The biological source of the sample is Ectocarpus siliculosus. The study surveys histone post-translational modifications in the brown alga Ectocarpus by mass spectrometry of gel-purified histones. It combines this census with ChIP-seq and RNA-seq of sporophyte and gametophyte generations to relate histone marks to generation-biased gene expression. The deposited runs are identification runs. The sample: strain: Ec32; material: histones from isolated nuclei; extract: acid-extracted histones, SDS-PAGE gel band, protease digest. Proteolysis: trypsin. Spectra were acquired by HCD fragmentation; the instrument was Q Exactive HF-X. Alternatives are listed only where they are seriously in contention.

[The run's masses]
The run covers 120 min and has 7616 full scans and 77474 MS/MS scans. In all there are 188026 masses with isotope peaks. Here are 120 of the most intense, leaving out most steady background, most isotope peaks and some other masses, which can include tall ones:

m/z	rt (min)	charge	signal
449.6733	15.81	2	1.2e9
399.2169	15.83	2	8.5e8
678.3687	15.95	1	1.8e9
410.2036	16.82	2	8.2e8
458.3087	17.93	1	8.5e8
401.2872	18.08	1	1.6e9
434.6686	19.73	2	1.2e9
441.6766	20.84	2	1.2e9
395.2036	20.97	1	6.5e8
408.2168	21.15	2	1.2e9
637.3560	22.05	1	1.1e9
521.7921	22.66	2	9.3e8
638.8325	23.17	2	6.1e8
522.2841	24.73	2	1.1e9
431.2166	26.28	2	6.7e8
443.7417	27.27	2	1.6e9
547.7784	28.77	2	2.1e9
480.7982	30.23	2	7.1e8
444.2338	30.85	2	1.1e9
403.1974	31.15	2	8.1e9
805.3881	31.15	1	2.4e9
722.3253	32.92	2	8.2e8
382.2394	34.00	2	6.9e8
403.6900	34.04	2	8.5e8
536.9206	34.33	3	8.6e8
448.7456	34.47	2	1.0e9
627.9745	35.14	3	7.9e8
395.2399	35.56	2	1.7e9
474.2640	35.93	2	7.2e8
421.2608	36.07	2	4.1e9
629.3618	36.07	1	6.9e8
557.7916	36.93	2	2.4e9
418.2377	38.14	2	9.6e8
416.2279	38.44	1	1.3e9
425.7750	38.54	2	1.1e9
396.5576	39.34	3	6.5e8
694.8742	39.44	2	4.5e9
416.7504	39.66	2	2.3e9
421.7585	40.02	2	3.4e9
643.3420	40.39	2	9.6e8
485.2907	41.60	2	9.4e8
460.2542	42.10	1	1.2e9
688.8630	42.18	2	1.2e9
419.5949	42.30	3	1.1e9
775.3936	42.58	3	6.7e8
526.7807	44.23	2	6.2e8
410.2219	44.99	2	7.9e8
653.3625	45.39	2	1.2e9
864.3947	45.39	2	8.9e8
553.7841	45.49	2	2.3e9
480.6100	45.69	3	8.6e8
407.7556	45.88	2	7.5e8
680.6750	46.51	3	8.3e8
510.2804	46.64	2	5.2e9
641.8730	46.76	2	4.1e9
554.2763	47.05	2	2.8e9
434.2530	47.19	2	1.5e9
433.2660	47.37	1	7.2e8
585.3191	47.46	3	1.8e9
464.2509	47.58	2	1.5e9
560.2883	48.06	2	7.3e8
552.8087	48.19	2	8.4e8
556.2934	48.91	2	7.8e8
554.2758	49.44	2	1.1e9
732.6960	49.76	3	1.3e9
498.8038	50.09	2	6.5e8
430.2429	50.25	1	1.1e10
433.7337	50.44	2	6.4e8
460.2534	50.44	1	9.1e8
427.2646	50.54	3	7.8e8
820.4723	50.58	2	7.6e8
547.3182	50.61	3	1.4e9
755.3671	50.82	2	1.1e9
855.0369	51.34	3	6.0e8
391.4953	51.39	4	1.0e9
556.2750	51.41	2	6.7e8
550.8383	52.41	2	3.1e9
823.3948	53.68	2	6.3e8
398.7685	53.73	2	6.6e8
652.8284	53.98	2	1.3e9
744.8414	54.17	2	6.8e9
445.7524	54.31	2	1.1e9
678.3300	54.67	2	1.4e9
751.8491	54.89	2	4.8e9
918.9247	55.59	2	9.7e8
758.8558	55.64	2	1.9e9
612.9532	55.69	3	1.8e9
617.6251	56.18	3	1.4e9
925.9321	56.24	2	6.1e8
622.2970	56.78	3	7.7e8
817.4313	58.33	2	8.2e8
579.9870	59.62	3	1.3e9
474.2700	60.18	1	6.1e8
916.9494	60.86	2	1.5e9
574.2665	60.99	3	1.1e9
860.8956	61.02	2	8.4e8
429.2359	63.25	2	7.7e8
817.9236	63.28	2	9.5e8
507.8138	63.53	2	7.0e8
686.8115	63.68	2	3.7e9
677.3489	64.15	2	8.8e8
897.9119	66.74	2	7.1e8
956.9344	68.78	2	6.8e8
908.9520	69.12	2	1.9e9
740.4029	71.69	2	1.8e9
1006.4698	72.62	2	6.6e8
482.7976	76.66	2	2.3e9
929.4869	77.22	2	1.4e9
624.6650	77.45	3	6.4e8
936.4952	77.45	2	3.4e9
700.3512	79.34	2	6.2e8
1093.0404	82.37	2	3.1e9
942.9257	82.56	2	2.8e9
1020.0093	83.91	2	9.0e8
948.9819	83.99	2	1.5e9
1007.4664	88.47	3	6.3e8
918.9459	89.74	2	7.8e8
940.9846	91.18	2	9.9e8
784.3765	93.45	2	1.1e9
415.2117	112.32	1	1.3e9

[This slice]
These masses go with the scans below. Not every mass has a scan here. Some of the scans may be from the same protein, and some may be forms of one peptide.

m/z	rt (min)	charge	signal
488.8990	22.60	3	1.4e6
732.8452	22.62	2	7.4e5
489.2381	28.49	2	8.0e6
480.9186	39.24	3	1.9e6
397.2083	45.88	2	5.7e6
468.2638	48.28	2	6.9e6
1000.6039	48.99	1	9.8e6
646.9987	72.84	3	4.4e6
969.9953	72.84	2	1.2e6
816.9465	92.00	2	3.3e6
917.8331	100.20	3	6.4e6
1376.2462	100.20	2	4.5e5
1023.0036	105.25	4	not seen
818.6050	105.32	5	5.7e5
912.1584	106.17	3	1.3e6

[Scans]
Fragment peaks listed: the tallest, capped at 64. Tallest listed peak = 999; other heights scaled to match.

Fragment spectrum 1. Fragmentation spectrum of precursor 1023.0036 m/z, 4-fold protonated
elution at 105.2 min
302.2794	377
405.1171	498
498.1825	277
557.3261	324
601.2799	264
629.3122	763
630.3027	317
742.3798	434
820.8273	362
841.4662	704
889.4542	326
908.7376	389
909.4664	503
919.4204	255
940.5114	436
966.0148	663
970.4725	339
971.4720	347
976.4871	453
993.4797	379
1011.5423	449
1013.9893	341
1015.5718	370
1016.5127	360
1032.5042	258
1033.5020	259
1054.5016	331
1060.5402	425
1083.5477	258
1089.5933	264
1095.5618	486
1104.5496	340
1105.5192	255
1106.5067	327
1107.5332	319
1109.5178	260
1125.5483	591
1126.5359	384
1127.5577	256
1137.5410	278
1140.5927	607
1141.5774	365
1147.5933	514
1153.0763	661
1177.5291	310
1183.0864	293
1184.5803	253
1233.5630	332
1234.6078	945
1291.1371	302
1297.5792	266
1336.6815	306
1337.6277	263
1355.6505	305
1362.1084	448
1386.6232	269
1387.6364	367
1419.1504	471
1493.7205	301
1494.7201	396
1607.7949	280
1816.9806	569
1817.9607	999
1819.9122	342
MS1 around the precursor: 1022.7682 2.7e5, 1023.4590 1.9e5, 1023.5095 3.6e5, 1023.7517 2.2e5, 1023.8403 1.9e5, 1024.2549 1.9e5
ID: AM[Oxidation]EVDEKPTEEYSDIGGLDKEIQELIEAVVLPM[Oxidation]THK
Confidence: good
Protein: AAA+ ATPase domain-containing protein (Esi_0058_0015, D7G4Q9)
Explained peaks:
629.3122 → y5
841.4662 → y7
1140.5927 → y10
1011.5423 → y9
1362.1084 → b24^2+
940.5114 → y8
742.3798 → y6
820.8273 → b14^2+
1233.5630 → b22^2+
1297.5792 → b23^2+

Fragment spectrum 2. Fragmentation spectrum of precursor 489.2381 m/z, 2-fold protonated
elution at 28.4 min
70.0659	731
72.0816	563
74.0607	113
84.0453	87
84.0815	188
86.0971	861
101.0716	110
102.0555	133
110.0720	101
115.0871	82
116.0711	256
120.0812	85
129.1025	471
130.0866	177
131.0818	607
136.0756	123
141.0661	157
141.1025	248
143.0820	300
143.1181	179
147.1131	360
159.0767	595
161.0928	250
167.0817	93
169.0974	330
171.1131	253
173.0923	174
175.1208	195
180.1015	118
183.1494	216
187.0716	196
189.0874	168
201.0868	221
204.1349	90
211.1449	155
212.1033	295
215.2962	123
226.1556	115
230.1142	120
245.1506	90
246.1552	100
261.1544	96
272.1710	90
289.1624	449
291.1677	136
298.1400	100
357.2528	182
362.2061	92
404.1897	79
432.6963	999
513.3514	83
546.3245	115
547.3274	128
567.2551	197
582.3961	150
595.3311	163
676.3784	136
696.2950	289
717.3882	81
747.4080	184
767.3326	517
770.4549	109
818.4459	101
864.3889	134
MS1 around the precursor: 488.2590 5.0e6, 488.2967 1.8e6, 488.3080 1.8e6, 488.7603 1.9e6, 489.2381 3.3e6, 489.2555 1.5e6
ID: LPAEYDNR
Confidence: firm
Protein: AAA+ ATPase domain-containing protein (Esi_0058_0015, D7G4Q9)
Explained peaks:
432.6963 → y7^2+
86.0971 → imm(L/I)
70.0659 → imm(P)
767.3326 → y6
289.1624 → y2
696.2950 → y5
183.1494 → a2
567.2551 → y4
175.1208 → y1
211.1449 → b2
864.3889 → y7
102.0555 → imm(E)
136.0756 → imm(Y)
298.1400 → int PAE
84.0453 → imm(E-H2O)
404.1897 → y3
Further peaks fit a co-eluting peptide: ASAAEALASGK [z=2] - y1 147.1131, b2 159.0767, y2 204.1349, b3 230.1142, y3 291.1677, y4 362.2061, y6 546.3245

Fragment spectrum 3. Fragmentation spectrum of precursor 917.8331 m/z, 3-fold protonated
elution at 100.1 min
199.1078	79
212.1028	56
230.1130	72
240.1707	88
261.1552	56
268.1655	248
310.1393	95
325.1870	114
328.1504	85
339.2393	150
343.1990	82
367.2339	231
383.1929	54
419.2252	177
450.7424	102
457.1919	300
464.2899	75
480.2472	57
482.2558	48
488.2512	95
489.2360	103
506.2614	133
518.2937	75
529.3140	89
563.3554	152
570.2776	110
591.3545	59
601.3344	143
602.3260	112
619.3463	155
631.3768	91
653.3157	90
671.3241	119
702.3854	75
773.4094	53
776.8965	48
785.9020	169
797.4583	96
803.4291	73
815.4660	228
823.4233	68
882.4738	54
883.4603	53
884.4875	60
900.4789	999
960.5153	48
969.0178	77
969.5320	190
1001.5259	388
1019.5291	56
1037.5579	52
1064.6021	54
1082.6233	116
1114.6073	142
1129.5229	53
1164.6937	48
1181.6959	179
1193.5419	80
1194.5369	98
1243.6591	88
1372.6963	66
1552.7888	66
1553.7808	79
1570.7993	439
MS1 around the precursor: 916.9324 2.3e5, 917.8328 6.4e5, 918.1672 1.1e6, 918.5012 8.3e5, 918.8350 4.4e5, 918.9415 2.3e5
ID: QTIYLPVPGLVPTEELTPGDLVGTNK
Confidence: firm
Protein: AAA+ ATPase domain-containing protein (Esi_0058_0015, D7G4Q9)
Explained peaks:
900.4789 → y9
1570.7993 → y15
1001.5259 → y10
457.1919 → int PTEE
268.1655 → int PGL
367.2339 → int VPGL
815.4660 → b7
969.5320 → b9
1181.6959 → b11
419.2252 → y4
785.9020 → y15^2+
619.3463 → b5
563.3554 → int PVPGLV
601.3344 → b5-H2O
1114.6073 → y11
506.2614 → b4
671.3241 → int PTEELT
1082.6233 → b10
325.1870 → b3-H2O
602.3260 → b5-NH3
570.2776 → int PTEEL
489.2360 → b4-NH3
450.7424 → y9^2+
797.4583 → b7-H2O
310.1393 → int PTE-H2O
488.2512 → b4-H2O
631.3768 → y6
1243.6591 → y12
328.1504 → int PTE
343.1990 → b3
199.1078 → int PT
1553.7808 → y15-NH3
969.0178 → y19^2+
464.2899 → int PVPGL
518.2937 → y5
803.4291 → y8
230.1130 → b2
1372.6963 → y13
1552.7888 → y15-H2O
591.3545 → a5
212.1028 → b2-H2O
261.1552 → y2
383.1929 → int PGDL
882.4738 → y9-H2O
883.4603 → y9-NH3
776.8965 → y15-H2O^2+

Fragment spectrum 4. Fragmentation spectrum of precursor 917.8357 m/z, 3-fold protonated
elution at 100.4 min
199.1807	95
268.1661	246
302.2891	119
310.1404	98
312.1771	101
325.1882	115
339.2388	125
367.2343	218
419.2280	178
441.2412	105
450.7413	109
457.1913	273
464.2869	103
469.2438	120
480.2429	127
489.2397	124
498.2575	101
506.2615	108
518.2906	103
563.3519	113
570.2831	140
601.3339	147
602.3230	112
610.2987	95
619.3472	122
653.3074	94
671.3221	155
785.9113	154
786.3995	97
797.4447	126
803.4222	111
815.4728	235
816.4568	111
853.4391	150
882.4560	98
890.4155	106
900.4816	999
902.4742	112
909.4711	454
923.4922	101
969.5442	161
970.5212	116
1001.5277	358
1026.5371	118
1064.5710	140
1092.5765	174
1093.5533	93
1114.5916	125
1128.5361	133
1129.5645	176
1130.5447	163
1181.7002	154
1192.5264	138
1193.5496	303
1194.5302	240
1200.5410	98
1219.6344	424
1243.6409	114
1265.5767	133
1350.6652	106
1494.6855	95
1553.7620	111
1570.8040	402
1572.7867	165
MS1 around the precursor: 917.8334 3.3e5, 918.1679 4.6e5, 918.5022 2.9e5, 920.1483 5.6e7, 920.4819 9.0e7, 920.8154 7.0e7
The same precursor as scan 3 and at about the same time. Shared peaks include scan 3's y8, y9, y9^2+, y10, y11, y12, y15 and y15^2+.
ID: QTIYLPVPGLVPTEELTPGDLVGTNK
Confidence: good
Protein: AAA+ ATPase domain-containing protein (Esi_0058_0015, D7G4Q9)
Explained peaks:
900.4816 → y9
1570.8040 → y15
1001.5277 → y10
457.1913 → int PTEE
268.1661 → int PGL
815.4728 → b7
367.2343 → int VPGL
419.2280 → y4
969.5442 → b9
671.3221 → int PTEELT
1181.7002 → b11
785.9113 → y15^2+
601.3339 → b5-H2O
570.2831 → int PTEEL
797.4447 → b7-H2O
1114.5916 → y11
489.2397 → b4-NH3
619.3472 → b5
325.1882 → b3-H2O
1243.6409 → y12
602.3230 → b5-NH3
1553.7620 → y15-NH3
803.4222 → y8
450.7413 → y9^2+
506.2615 → b4
464.2869 → int PVPGL
518.2906 → y5
882.4560 → y9-H2O
786.3995 → y8-NH3

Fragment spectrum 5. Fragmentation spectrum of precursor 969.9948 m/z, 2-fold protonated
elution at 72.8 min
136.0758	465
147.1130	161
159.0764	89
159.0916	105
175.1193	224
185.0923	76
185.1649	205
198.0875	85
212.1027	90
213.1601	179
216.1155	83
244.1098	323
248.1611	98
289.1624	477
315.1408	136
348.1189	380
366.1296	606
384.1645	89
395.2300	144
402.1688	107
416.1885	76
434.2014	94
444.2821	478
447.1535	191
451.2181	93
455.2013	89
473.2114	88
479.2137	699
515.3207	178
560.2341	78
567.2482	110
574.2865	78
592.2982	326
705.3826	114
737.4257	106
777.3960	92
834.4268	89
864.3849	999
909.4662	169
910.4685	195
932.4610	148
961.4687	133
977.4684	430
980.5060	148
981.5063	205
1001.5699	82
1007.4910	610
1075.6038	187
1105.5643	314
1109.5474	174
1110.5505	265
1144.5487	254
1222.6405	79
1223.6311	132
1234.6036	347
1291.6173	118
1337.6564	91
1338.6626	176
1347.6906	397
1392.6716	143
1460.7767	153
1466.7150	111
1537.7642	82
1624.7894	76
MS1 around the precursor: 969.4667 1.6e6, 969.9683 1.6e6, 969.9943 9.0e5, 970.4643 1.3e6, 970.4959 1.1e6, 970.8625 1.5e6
Against scan 2, this peptide measures about 961.51 Da heavier. Recurring here: scan 2's y1, y2, y4 and y7.
ID: DSYLILEKLPAEYDNR
Confidence: firm
Protein: AAA+ ATPase domain-containing protein (Esi_0058_0015, D7G4Q9)
Explained peaks:
864.3849 → y7
479.2137 → b4
366.1296 → b3
289.1624 → y2
136.0758 → imm(Y)
977.4684 → y8
1347.6906 → y11
348.1189 → b3-H2O
1234.6036 → y10
592.2982 → b5
1105.5643 → y9
175.1193 → y1
1075.6038 → b9
1460.7767 → y12
705.3826 → b6
567.2482 → y4
451.2181 → a4
834.4268 → b7
574.2865 → b5-H2O
Further peaks fit a co-eluting peptide: GWASAQDIEAGDGTALFTK [z=2] - y1 147.1130, b2 244.1098, y2 248.1611, y3 395.2300, b5 473.2114, y9 909.4662, y10 980.5060, y11 1109.5474, y13 1337.6564

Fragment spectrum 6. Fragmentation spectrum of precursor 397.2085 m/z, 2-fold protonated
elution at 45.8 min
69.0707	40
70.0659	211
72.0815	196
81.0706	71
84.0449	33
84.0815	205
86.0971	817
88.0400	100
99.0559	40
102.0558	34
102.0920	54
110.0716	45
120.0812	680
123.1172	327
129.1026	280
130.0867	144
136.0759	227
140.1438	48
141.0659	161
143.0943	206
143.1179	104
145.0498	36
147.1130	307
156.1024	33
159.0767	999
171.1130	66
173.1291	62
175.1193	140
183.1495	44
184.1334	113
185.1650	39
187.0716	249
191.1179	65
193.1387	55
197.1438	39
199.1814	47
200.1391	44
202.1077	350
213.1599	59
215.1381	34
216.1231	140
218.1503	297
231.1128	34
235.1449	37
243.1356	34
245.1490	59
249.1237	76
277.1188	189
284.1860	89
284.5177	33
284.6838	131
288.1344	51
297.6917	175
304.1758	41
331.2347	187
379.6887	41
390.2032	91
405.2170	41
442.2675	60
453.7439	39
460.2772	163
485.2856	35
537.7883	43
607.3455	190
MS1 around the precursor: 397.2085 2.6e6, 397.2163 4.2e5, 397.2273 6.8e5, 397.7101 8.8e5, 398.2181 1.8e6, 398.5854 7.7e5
ID: DAFELAK
Confidence: firm
Protein: AAA+ ATPase domain-containing protein (Esi_0058_0015, D7G4Q9)
Explained peaks:
159.0767 → a2
86.0971 → imm(L/I)
120.0812 → imm(F)
147.1130 → y1
218.1503 → y2
129.1026 → y1-H2O
187.0716 → b2
84.0815 → imm(K-NH3)
607.3455 → y5
277.1188 → int FE
331.2347 → y3
460.2772 → y4
130.0867 → y1-NH3
88.0400 → a1
390.2032 → int FEL
249.1237 → int FE-CO
442.2675 → y4-H2O
200.1391 → y2-H2O
304.1758 → y5^2+
215.1381 → int EL-CO
243.1356 → int EL
102.0558 → imm(E)
84.0449 → imm(E-H2O)

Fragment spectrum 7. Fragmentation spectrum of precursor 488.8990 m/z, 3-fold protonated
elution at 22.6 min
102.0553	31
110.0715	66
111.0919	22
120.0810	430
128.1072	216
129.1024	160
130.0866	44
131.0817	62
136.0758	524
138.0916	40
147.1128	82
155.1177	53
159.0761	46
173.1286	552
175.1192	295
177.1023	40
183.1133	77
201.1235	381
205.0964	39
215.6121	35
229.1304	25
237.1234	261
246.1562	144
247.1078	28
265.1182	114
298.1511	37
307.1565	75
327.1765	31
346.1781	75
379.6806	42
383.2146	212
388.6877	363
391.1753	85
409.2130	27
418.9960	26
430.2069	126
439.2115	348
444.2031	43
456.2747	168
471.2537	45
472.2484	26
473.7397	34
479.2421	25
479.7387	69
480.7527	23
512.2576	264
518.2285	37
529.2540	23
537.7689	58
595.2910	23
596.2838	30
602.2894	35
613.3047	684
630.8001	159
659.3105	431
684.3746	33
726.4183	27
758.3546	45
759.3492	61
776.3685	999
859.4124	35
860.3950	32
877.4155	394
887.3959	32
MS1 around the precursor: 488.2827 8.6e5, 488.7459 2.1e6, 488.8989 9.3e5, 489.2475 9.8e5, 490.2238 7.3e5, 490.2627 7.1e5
ID: FGGEQSGDREVQR
Confidence: good
Protein: AAA+ ATPase domain-containing protein (Esi_0058_0015, D7G4Q9)
Explained peaks:
659.3105 → y12^2+
120.0810 → imm(F)
175.1192 → y1
630.8001 → y11^2+
537.7689 → y9^2+
177.1023 → a2
205.0964 → b2
602.2894 → y10^2+
473.7397 → y8^2+
102.0553 → imm(E)
529.2540 → y9-NH3^2+

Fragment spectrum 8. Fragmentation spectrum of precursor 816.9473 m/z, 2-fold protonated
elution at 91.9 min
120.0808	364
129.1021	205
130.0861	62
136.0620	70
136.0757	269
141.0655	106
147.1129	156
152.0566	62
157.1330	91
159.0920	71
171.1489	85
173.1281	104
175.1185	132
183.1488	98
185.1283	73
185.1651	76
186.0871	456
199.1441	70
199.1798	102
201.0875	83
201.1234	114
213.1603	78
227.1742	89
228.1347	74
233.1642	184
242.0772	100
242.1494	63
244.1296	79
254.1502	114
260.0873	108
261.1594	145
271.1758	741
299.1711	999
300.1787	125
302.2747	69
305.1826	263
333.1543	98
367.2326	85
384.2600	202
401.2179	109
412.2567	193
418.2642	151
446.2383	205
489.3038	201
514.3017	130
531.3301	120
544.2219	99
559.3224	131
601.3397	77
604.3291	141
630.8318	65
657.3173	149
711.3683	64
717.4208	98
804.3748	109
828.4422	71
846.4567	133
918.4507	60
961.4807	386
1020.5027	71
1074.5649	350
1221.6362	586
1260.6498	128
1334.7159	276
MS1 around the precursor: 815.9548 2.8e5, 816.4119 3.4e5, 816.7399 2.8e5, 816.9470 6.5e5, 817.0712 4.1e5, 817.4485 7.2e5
ID: GGAIIFIDELDAIGTK
Confidence: firm
Protein: AAA+ ATPase domain-containing protein (Esi_0058_0015, D7G4Q9)
Explained peaks:
299.1711 → b4
271.1758 → a4
1221.6362 → y11
186.0871 → b3
961.4807 → y9
120.0808 → imm(F)
1074.5649 → y10
1334.7159 → y12
305.1826 → y3
129.1021 → y1-H2O
384.2600 → a5
489.3038 → y5
412.2567 → b5
233.1642 → int IF-CO
147.1129 → y1
418.2642 → y4
261.1594 → int IF
604.3291 → y6
846.4567 → y8
559.3224 → b6
531.3301 → a6
199.1798 → int II-CO
717.4208 → y7
157.1330 → int AI-CO
227.1742 → int II
185.1283 → int AI
828.4422 → y8-H2O
242.1494 → int GAI
130.0861 → y1-NH3

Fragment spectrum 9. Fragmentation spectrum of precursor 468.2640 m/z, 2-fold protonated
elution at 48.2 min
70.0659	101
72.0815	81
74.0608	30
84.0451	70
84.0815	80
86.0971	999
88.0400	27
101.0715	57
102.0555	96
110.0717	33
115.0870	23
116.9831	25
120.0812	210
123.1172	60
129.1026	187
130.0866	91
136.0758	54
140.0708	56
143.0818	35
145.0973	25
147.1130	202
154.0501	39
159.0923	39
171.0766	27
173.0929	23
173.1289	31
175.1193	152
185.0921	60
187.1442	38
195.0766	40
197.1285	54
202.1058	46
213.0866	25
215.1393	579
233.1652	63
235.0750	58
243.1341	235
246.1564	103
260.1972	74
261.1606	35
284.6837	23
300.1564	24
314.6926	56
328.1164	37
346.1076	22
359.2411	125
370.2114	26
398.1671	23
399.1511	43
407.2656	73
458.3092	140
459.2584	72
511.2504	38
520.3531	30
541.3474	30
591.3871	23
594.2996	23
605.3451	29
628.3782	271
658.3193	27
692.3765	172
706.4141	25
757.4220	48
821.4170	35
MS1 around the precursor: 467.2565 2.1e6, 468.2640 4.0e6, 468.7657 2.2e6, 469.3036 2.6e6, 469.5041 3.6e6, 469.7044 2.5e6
ID: QTDAIFLK
Confidence: firm
Protein: AAA+ ATPase domain-containing protein (Esi_0058_0015, D7G4Q9)
Explained peaks:
86.0971 → imm(L/I)
120.0812 → imm(F)
147.1130 → y1
129.1026 → y1-H2O
130.0866 → y1-NH3
84.0815 → imm(K-NH3)
260.1972 → y2
407.2656 → y3
459.2584 → precursor-H2O^2+
84.0451 → imm(Q-NH3)
101.0715 → a1
399.1511 → b4-NH3
511.2504 → b5-H2O
328.1164 → b3-NH3
520.3531 → y4
74.0608 → imm(T)
658.3193 → b6-H2O
88.0400 → imm(D)
213.0866 → b2-NH3
706.4141 → y6
300.1564 → int DAI
591.3871 → y5
398.1671 → b4-H2O

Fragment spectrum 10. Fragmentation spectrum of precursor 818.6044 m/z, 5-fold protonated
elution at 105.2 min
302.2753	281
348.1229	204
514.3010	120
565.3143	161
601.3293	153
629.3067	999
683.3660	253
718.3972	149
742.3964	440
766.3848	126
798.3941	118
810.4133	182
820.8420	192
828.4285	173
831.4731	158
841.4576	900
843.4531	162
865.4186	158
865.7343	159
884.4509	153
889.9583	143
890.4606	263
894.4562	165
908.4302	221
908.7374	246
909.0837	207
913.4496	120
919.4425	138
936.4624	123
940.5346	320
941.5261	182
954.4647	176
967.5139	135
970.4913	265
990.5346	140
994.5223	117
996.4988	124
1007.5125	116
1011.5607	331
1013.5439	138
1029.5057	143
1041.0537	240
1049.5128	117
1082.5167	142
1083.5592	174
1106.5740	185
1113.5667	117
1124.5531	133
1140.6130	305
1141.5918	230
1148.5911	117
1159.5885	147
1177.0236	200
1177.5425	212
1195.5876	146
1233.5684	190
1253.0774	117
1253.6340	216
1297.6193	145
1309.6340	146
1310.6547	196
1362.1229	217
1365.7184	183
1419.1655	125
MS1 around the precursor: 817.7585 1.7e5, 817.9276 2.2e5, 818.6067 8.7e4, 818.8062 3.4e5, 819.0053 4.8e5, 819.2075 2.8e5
Same neutral mass as scan 1, at another charge and at about the same time. Recurring here: that scan's b14^2+, b22^2+, b24^2+, y5, y6, y7, y9 and y10.
ID: AM[Oxidation]EVDEKPTEEYSDIGGLDKEIQELIEAVVLPM[Oxidation]THK
Confidence: good
Protein: AAA+ ATPase domain-containing protein (Esi_0058_0015, D7G4Q9)
Explained peaks:
629.3067 → y5
841.4576 → y7
742.3964 → y6
1011.5607 → y9
940.5346 → y8
1140.6130 → y10
908.4302 → b24^3+
1362.1229 → b24^2+
348.1229 → b3
1177.0236 → b21^2+
820.8420 → b14^2+
1233.5684 → b22^2+
565.3143 → y5-CH4SO
1297.6193 → b23^2+
994.5223 → y9-NH3

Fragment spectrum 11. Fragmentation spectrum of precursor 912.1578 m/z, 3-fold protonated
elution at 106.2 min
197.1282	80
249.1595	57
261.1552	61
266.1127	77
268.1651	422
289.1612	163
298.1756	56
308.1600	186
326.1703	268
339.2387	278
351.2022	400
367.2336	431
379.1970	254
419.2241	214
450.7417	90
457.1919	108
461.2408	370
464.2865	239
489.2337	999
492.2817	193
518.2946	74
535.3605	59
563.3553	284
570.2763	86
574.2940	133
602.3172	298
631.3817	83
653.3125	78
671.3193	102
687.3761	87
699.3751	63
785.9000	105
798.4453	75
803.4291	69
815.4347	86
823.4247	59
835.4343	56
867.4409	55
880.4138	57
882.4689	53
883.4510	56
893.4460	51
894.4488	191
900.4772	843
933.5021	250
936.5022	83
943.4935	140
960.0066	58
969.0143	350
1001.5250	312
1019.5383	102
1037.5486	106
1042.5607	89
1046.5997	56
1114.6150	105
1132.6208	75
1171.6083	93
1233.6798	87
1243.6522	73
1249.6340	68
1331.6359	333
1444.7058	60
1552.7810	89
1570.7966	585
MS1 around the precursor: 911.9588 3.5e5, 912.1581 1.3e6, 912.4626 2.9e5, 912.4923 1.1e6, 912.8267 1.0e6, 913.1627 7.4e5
Against scan 3, this peptide measures about 17.03 Da lighter. Shared peaks include that scan's y9, y9^2+, y10, y11, y12, y15, y15^2+ and y19^2+. Shifted by that mass: scan 3's b3 to 326.1703, b4 to 489.2337, b5 to 602.3172, b7 to 798.4453.
ID: [Gln->pyro-Glu]-QTIYLPVPGLVPTEELTPGDLVGTNK
Confidence: firm
Protein: AAA+ ATPase domain-containing protein (Esi_0058_0015, D7G4Q9)
Explained peaks:
489.2337 → b4
900.4772 → y9
1570.7966 → y15
367.2336 → int VPGL
268.1651 → int PGL
351.2022 → int PVPG
461.2408 → a4
969.0143 → y19^2+
1001.5250 → y10
602.3172 → b5
563.3553 → int PVPGLV
326.1703 → b3
464.2865 → int PVPGL
419.2241 → y4
308.1600 → b3-H2O
457.1919 → int PTEE
785.9000 → y15^2+
1114.6150 → y11
671.3193 → int PTEELT
450.7417 → y9^2+
1552.7810 → y15-H2O
570.2763 → int PTEEL
631.3817 → y6
197.1282 → int PV
798.4453 → b7
518.2946 → y5
1243.6522 → y12
803.4291 → y8
699.3751 → b6
261.1552 → y2
960.0066 → y19-H2O^2+
835.4343 → y16^2+
883.4510 → y9-NH3
298.1756 → a3
882.4689 → y9-H2O

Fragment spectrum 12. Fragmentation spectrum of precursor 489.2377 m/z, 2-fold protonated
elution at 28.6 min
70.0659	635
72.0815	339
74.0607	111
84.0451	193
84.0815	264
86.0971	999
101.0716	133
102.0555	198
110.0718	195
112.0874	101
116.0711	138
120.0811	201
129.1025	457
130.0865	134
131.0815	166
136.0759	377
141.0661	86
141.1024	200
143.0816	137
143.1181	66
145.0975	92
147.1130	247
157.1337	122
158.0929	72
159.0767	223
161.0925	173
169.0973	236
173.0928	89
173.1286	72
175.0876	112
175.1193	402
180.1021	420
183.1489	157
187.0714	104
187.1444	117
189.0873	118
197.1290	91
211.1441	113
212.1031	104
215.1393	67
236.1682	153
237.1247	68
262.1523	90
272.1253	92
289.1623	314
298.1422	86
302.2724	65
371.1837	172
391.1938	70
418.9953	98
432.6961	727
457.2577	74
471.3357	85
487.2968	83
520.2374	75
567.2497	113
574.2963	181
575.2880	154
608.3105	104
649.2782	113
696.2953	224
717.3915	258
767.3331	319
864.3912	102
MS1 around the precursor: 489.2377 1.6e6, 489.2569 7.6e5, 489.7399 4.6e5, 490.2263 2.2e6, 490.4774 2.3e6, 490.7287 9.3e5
The same precursor as scan 2 and at about the same time. Shared peaks include that scan's b2, y1, y2, y4, y5, y6, y7 and y7^2+.
ID: LPAEYDNR
Confidence: firm
Protein: AAA+ ATPase domain-containing protein (Esi_0058_0015, D7G4Q9)
Explained peaks:
86.0971 → imm(L/I)
432.6961 → y7^2+
70.0659 → imm(P)
175.1193 → y1
136.0759 → imm(Y)
767.3331 → y6
289.1623 → y2
696.2953 → y5
102.0555 → imm(E)
84.0451 → imm(E-H2O)
183.1489 → a2
211.1441 → b2
567.2497 → y4
864.3912 → y7
112.0874 → imm(R-NH3)
298.1422 → int PAE
158.0929 → y1-NH3

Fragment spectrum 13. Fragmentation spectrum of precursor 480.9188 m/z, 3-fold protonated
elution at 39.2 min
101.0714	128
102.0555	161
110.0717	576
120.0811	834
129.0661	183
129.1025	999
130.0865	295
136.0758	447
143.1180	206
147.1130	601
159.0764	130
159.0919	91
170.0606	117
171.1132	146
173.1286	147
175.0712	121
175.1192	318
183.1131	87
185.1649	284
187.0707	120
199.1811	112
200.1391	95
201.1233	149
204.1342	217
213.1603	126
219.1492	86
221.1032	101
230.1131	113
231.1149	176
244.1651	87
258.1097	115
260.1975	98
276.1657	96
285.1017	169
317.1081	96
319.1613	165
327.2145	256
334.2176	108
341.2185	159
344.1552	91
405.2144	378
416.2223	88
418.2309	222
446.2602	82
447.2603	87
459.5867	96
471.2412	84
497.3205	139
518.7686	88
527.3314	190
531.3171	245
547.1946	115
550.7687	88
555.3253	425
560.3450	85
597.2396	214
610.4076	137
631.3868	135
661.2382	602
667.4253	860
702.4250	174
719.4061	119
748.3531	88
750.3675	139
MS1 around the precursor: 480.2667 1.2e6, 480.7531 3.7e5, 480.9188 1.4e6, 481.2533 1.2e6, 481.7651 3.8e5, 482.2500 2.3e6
ID: HM[Oxidation]FDNIGIRPPK
Confidence: firm
Protein: AAA+ ATPase domain-containing protein (Esi_0058_0015, D7G4Q9)
Explained peaks:
129.1025 → y1-H2O
667.4253 → y6
120.0811 → imm(F)
661.2382 → b5
147.1130 → y1
110.0717 → imm(H)
130.0865 → y1-NH3
327.2145 → int GIR
597.2396 → b5-CH4SO
285.1017 → b2
341.2185 → y3
171.1132 → y3^2+
497.3205 → y4
610.4076 → y5
547.1946 → b4
334.2176 → y6^2+
221.1032 → b2-CH4SO
459.5867 → precursor-CH4SO^3+
550.7687 → b9^2+
244.1651 → y2

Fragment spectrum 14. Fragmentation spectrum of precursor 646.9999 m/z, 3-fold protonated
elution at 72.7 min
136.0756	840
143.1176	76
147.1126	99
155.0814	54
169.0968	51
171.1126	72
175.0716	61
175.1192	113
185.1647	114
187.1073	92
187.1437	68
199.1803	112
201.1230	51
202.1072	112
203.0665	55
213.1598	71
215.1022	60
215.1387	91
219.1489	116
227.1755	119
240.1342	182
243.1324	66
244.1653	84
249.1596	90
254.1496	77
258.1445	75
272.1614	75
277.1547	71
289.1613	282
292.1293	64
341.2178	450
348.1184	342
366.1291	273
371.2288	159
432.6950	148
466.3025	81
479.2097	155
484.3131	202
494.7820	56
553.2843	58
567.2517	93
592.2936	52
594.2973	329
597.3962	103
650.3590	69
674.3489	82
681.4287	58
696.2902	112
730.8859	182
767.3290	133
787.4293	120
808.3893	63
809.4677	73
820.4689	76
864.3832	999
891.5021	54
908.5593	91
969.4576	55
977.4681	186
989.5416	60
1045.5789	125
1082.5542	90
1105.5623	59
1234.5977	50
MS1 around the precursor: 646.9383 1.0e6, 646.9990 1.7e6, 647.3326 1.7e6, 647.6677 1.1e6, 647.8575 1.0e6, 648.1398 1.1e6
The same neutral mass as scan 5, in a different charge state and at about the same time. Recurring here: that scan's b5, y1, y2, y4, y7, y8, y9 and y10.
ID: DSYLILEKLPAEYDNR
Confidence: firm
Protein: AAA+ ATPase domain-containing protein (Esi_0058_0015, D7G4Q9)
Explained peaks:
864.3832 → y7
136.0756 → imm(Y)
348.1184 → b3-H2O
289.1613 → y2
366.1291 → b3
977.4681 → y8
240.1342 → int EK-H2O
730.8859 → y12^2+
371.2288 → int LEK
479.2097 → b4
432.6950 → y7^2+
767.3290 → y6
787.4293 → y13^2+
227.1755 → int LI
175.1192 → y1
696.2902 → y5
199.1803 → int LI-CO
567.2517 → y4
215.1387 → int LE-CO
249.1596 → int YL-CO
674.3489 → y11^2+
258.1445 → int EK
277.1547 → int YL
243.1324 → int LE
175.0716 → a2
1105.5623 → y9
553.2843 → y9^2+
203.0665 → b2
592.2936 → b5
169.0968 → int PA
1234.5977 → y10
Further peaks fit a co-eluting peptide: GLTIVQGLGIPPK [z=2] - y1 147.1126, b2 171.1126, y2 244.1653, b3 272.1614, y3 341.2178, b5 484.3131, y7 681.4287, y9 908.5593

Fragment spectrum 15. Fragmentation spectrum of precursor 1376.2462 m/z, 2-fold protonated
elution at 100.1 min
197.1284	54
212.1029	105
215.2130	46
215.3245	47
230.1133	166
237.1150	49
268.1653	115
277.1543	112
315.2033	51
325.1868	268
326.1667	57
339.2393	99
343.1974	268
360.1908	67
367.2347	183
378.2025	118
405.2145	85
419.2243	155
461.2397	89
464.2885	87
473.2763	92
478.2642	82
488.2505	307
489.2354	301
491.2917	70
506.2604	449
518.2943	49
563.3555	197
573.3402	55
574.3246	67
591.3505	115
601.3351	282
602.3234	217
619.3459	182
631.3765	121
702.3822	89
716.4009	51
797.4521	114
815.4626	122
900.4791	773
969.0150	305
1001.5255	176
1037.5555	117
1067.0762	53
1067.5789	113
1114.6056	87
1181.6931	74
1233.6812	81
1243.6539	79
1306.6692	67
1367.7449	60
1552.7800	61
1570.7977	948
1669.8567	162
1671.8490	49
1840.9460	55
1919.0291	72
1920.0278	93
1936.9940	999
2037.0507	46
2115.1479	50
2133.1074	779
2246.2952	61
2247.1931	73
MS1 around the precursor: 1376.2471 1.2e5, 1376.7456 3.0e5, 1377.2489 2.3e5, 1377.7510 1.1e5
Same neutral mass as scan 3, in a different charge state and at about the same time. Recurring here: scan 3's y5, y6, y9, y10, y11, y12, y15 and y19^2+.
ID: QTIYLPVPGLVPTEELTPGDLVGTNK
Confidence: firm
Protein: AAA+ ATPase domain-containing protein (Esi_0058_0015, D7G4Q9)
Explained peaks:
1570.7977 → y15
900.4791 → y9
506.2604 → b4
488.2505 → b4-H2O
969.0150 → y19^2+
489.2354 → b4-NH3
601.3351 → b5-H2O
325.1868 → b3-H2O
343.1974 → b3
602.3234 → b5-NH3
563.3555 → int PVPGLV
367.2347 → int VPGL
619.3459 → b5
1001.5255 → y10
230.1133 → b2
1669.8567 → y16
419.2243 → y4
815.4626 → b7
631.3765 → y6
378.2025 → int TIY
591.3505 → a5
268.1653 → int PGL
797.4521 → b7-H2O
1067.5789 → y21^2+ M+1
277.1543 → int IY
212.1029 → b2-H2O
473.2763 → int YLPV
464.2885 → int PVPGL
1114.6056 → y11
478.2642 → a4
1243.6539 → y12
1181.6931 → b11
360.1908 → int TIY-H2O
1552.7800 → y15-H2O
326.1667 → b3-NH3
197.1284 → int PV
1067.0762 → y21^2+
716.4009 → b6
315.2033 → a3
2115.1479 → y21-H2O
518.2943 → y5

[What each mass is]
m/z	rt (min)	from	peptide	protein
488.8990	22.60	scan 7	FGGEQSGDREVQR	AAA+ ATPase domain-containing protein (D7G4Q9)
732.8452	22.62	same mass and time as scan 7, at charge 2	FGGEQSGDREVQR	AAA+ ATPase domain-containing protein (D7G4Q9)
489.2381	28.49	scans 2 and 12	LPAEYDNR	AAA+ ATPase domain-containing protein (D7G4Q9)
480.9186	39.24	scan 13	HM[Oxidation]FDNIGIRPPK	AAA+ ATPase domain-containing protein (D7G4Q9)
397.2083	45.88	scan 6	DAFELAK	AAA+ ATPase domain-containing protein (D7G4Q9)
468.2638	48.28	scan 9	QTDAIFLK	AAA+ ATPase domain-containing protein (D7G4Q9)
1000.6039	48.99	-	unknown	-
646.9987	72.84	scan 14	DSYLILEKLPAEYDNR	AAA+ ATPase domain-containing protein (D7G4Q9)
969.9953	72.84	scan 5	DSYLILEKLPAEYDNR	AAA+ ATPase domain-containing protein (D7G4Q9)
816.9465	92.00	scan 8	GGAIIFIDELDAIGTK	AAA+ ATPase domain-containing protein (D7G4Q9)
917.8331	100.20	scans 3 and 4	QTIYLPVPGLVPTEELTPGDLVGTNK	AAA+ ATPase domain-containing protein (D7G4Q9)
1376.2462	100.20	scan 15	QTIYLPVPGLVPTEELTPGDLVGTNK	AAA+ ATPase domain-containing protein (D7G4Q9)
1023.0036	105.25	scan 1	AM[Oxidation]EVDEKPTEEYSDIGGLDKEIQELIEAVVLPM[Oxidation]THK	AAA+ ATPase domain-containing protein (D7G4Q9)
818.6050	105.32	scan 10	AM[Oxidation]EVDEKPTEEYSDIGGLDKEIQELIEAVVLPM[Oxidation]THK	AAA+ ATPase domain-containing protein (D7G4Q9)
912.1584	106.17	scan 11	[Gln->pyro-Glu]-QTIYLPVPGLVPTEELTPGDLVGTNK	AAA+ ATPase domain-containing protein (D7G4Q9)

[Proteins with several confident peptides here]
- Scans 1, 2, 3, 4, 5, 6, 7, 8, 9, 10, 11, 12, 13, 14 and 15: 9 peptides of AAA+ ATPase domain-containing protein (Esi_0058_0015, D7G4Q9). These scans cover residues 137-178, 181-228, 250-257, 277-283, 292-307 and 309-321 of its 453 residues.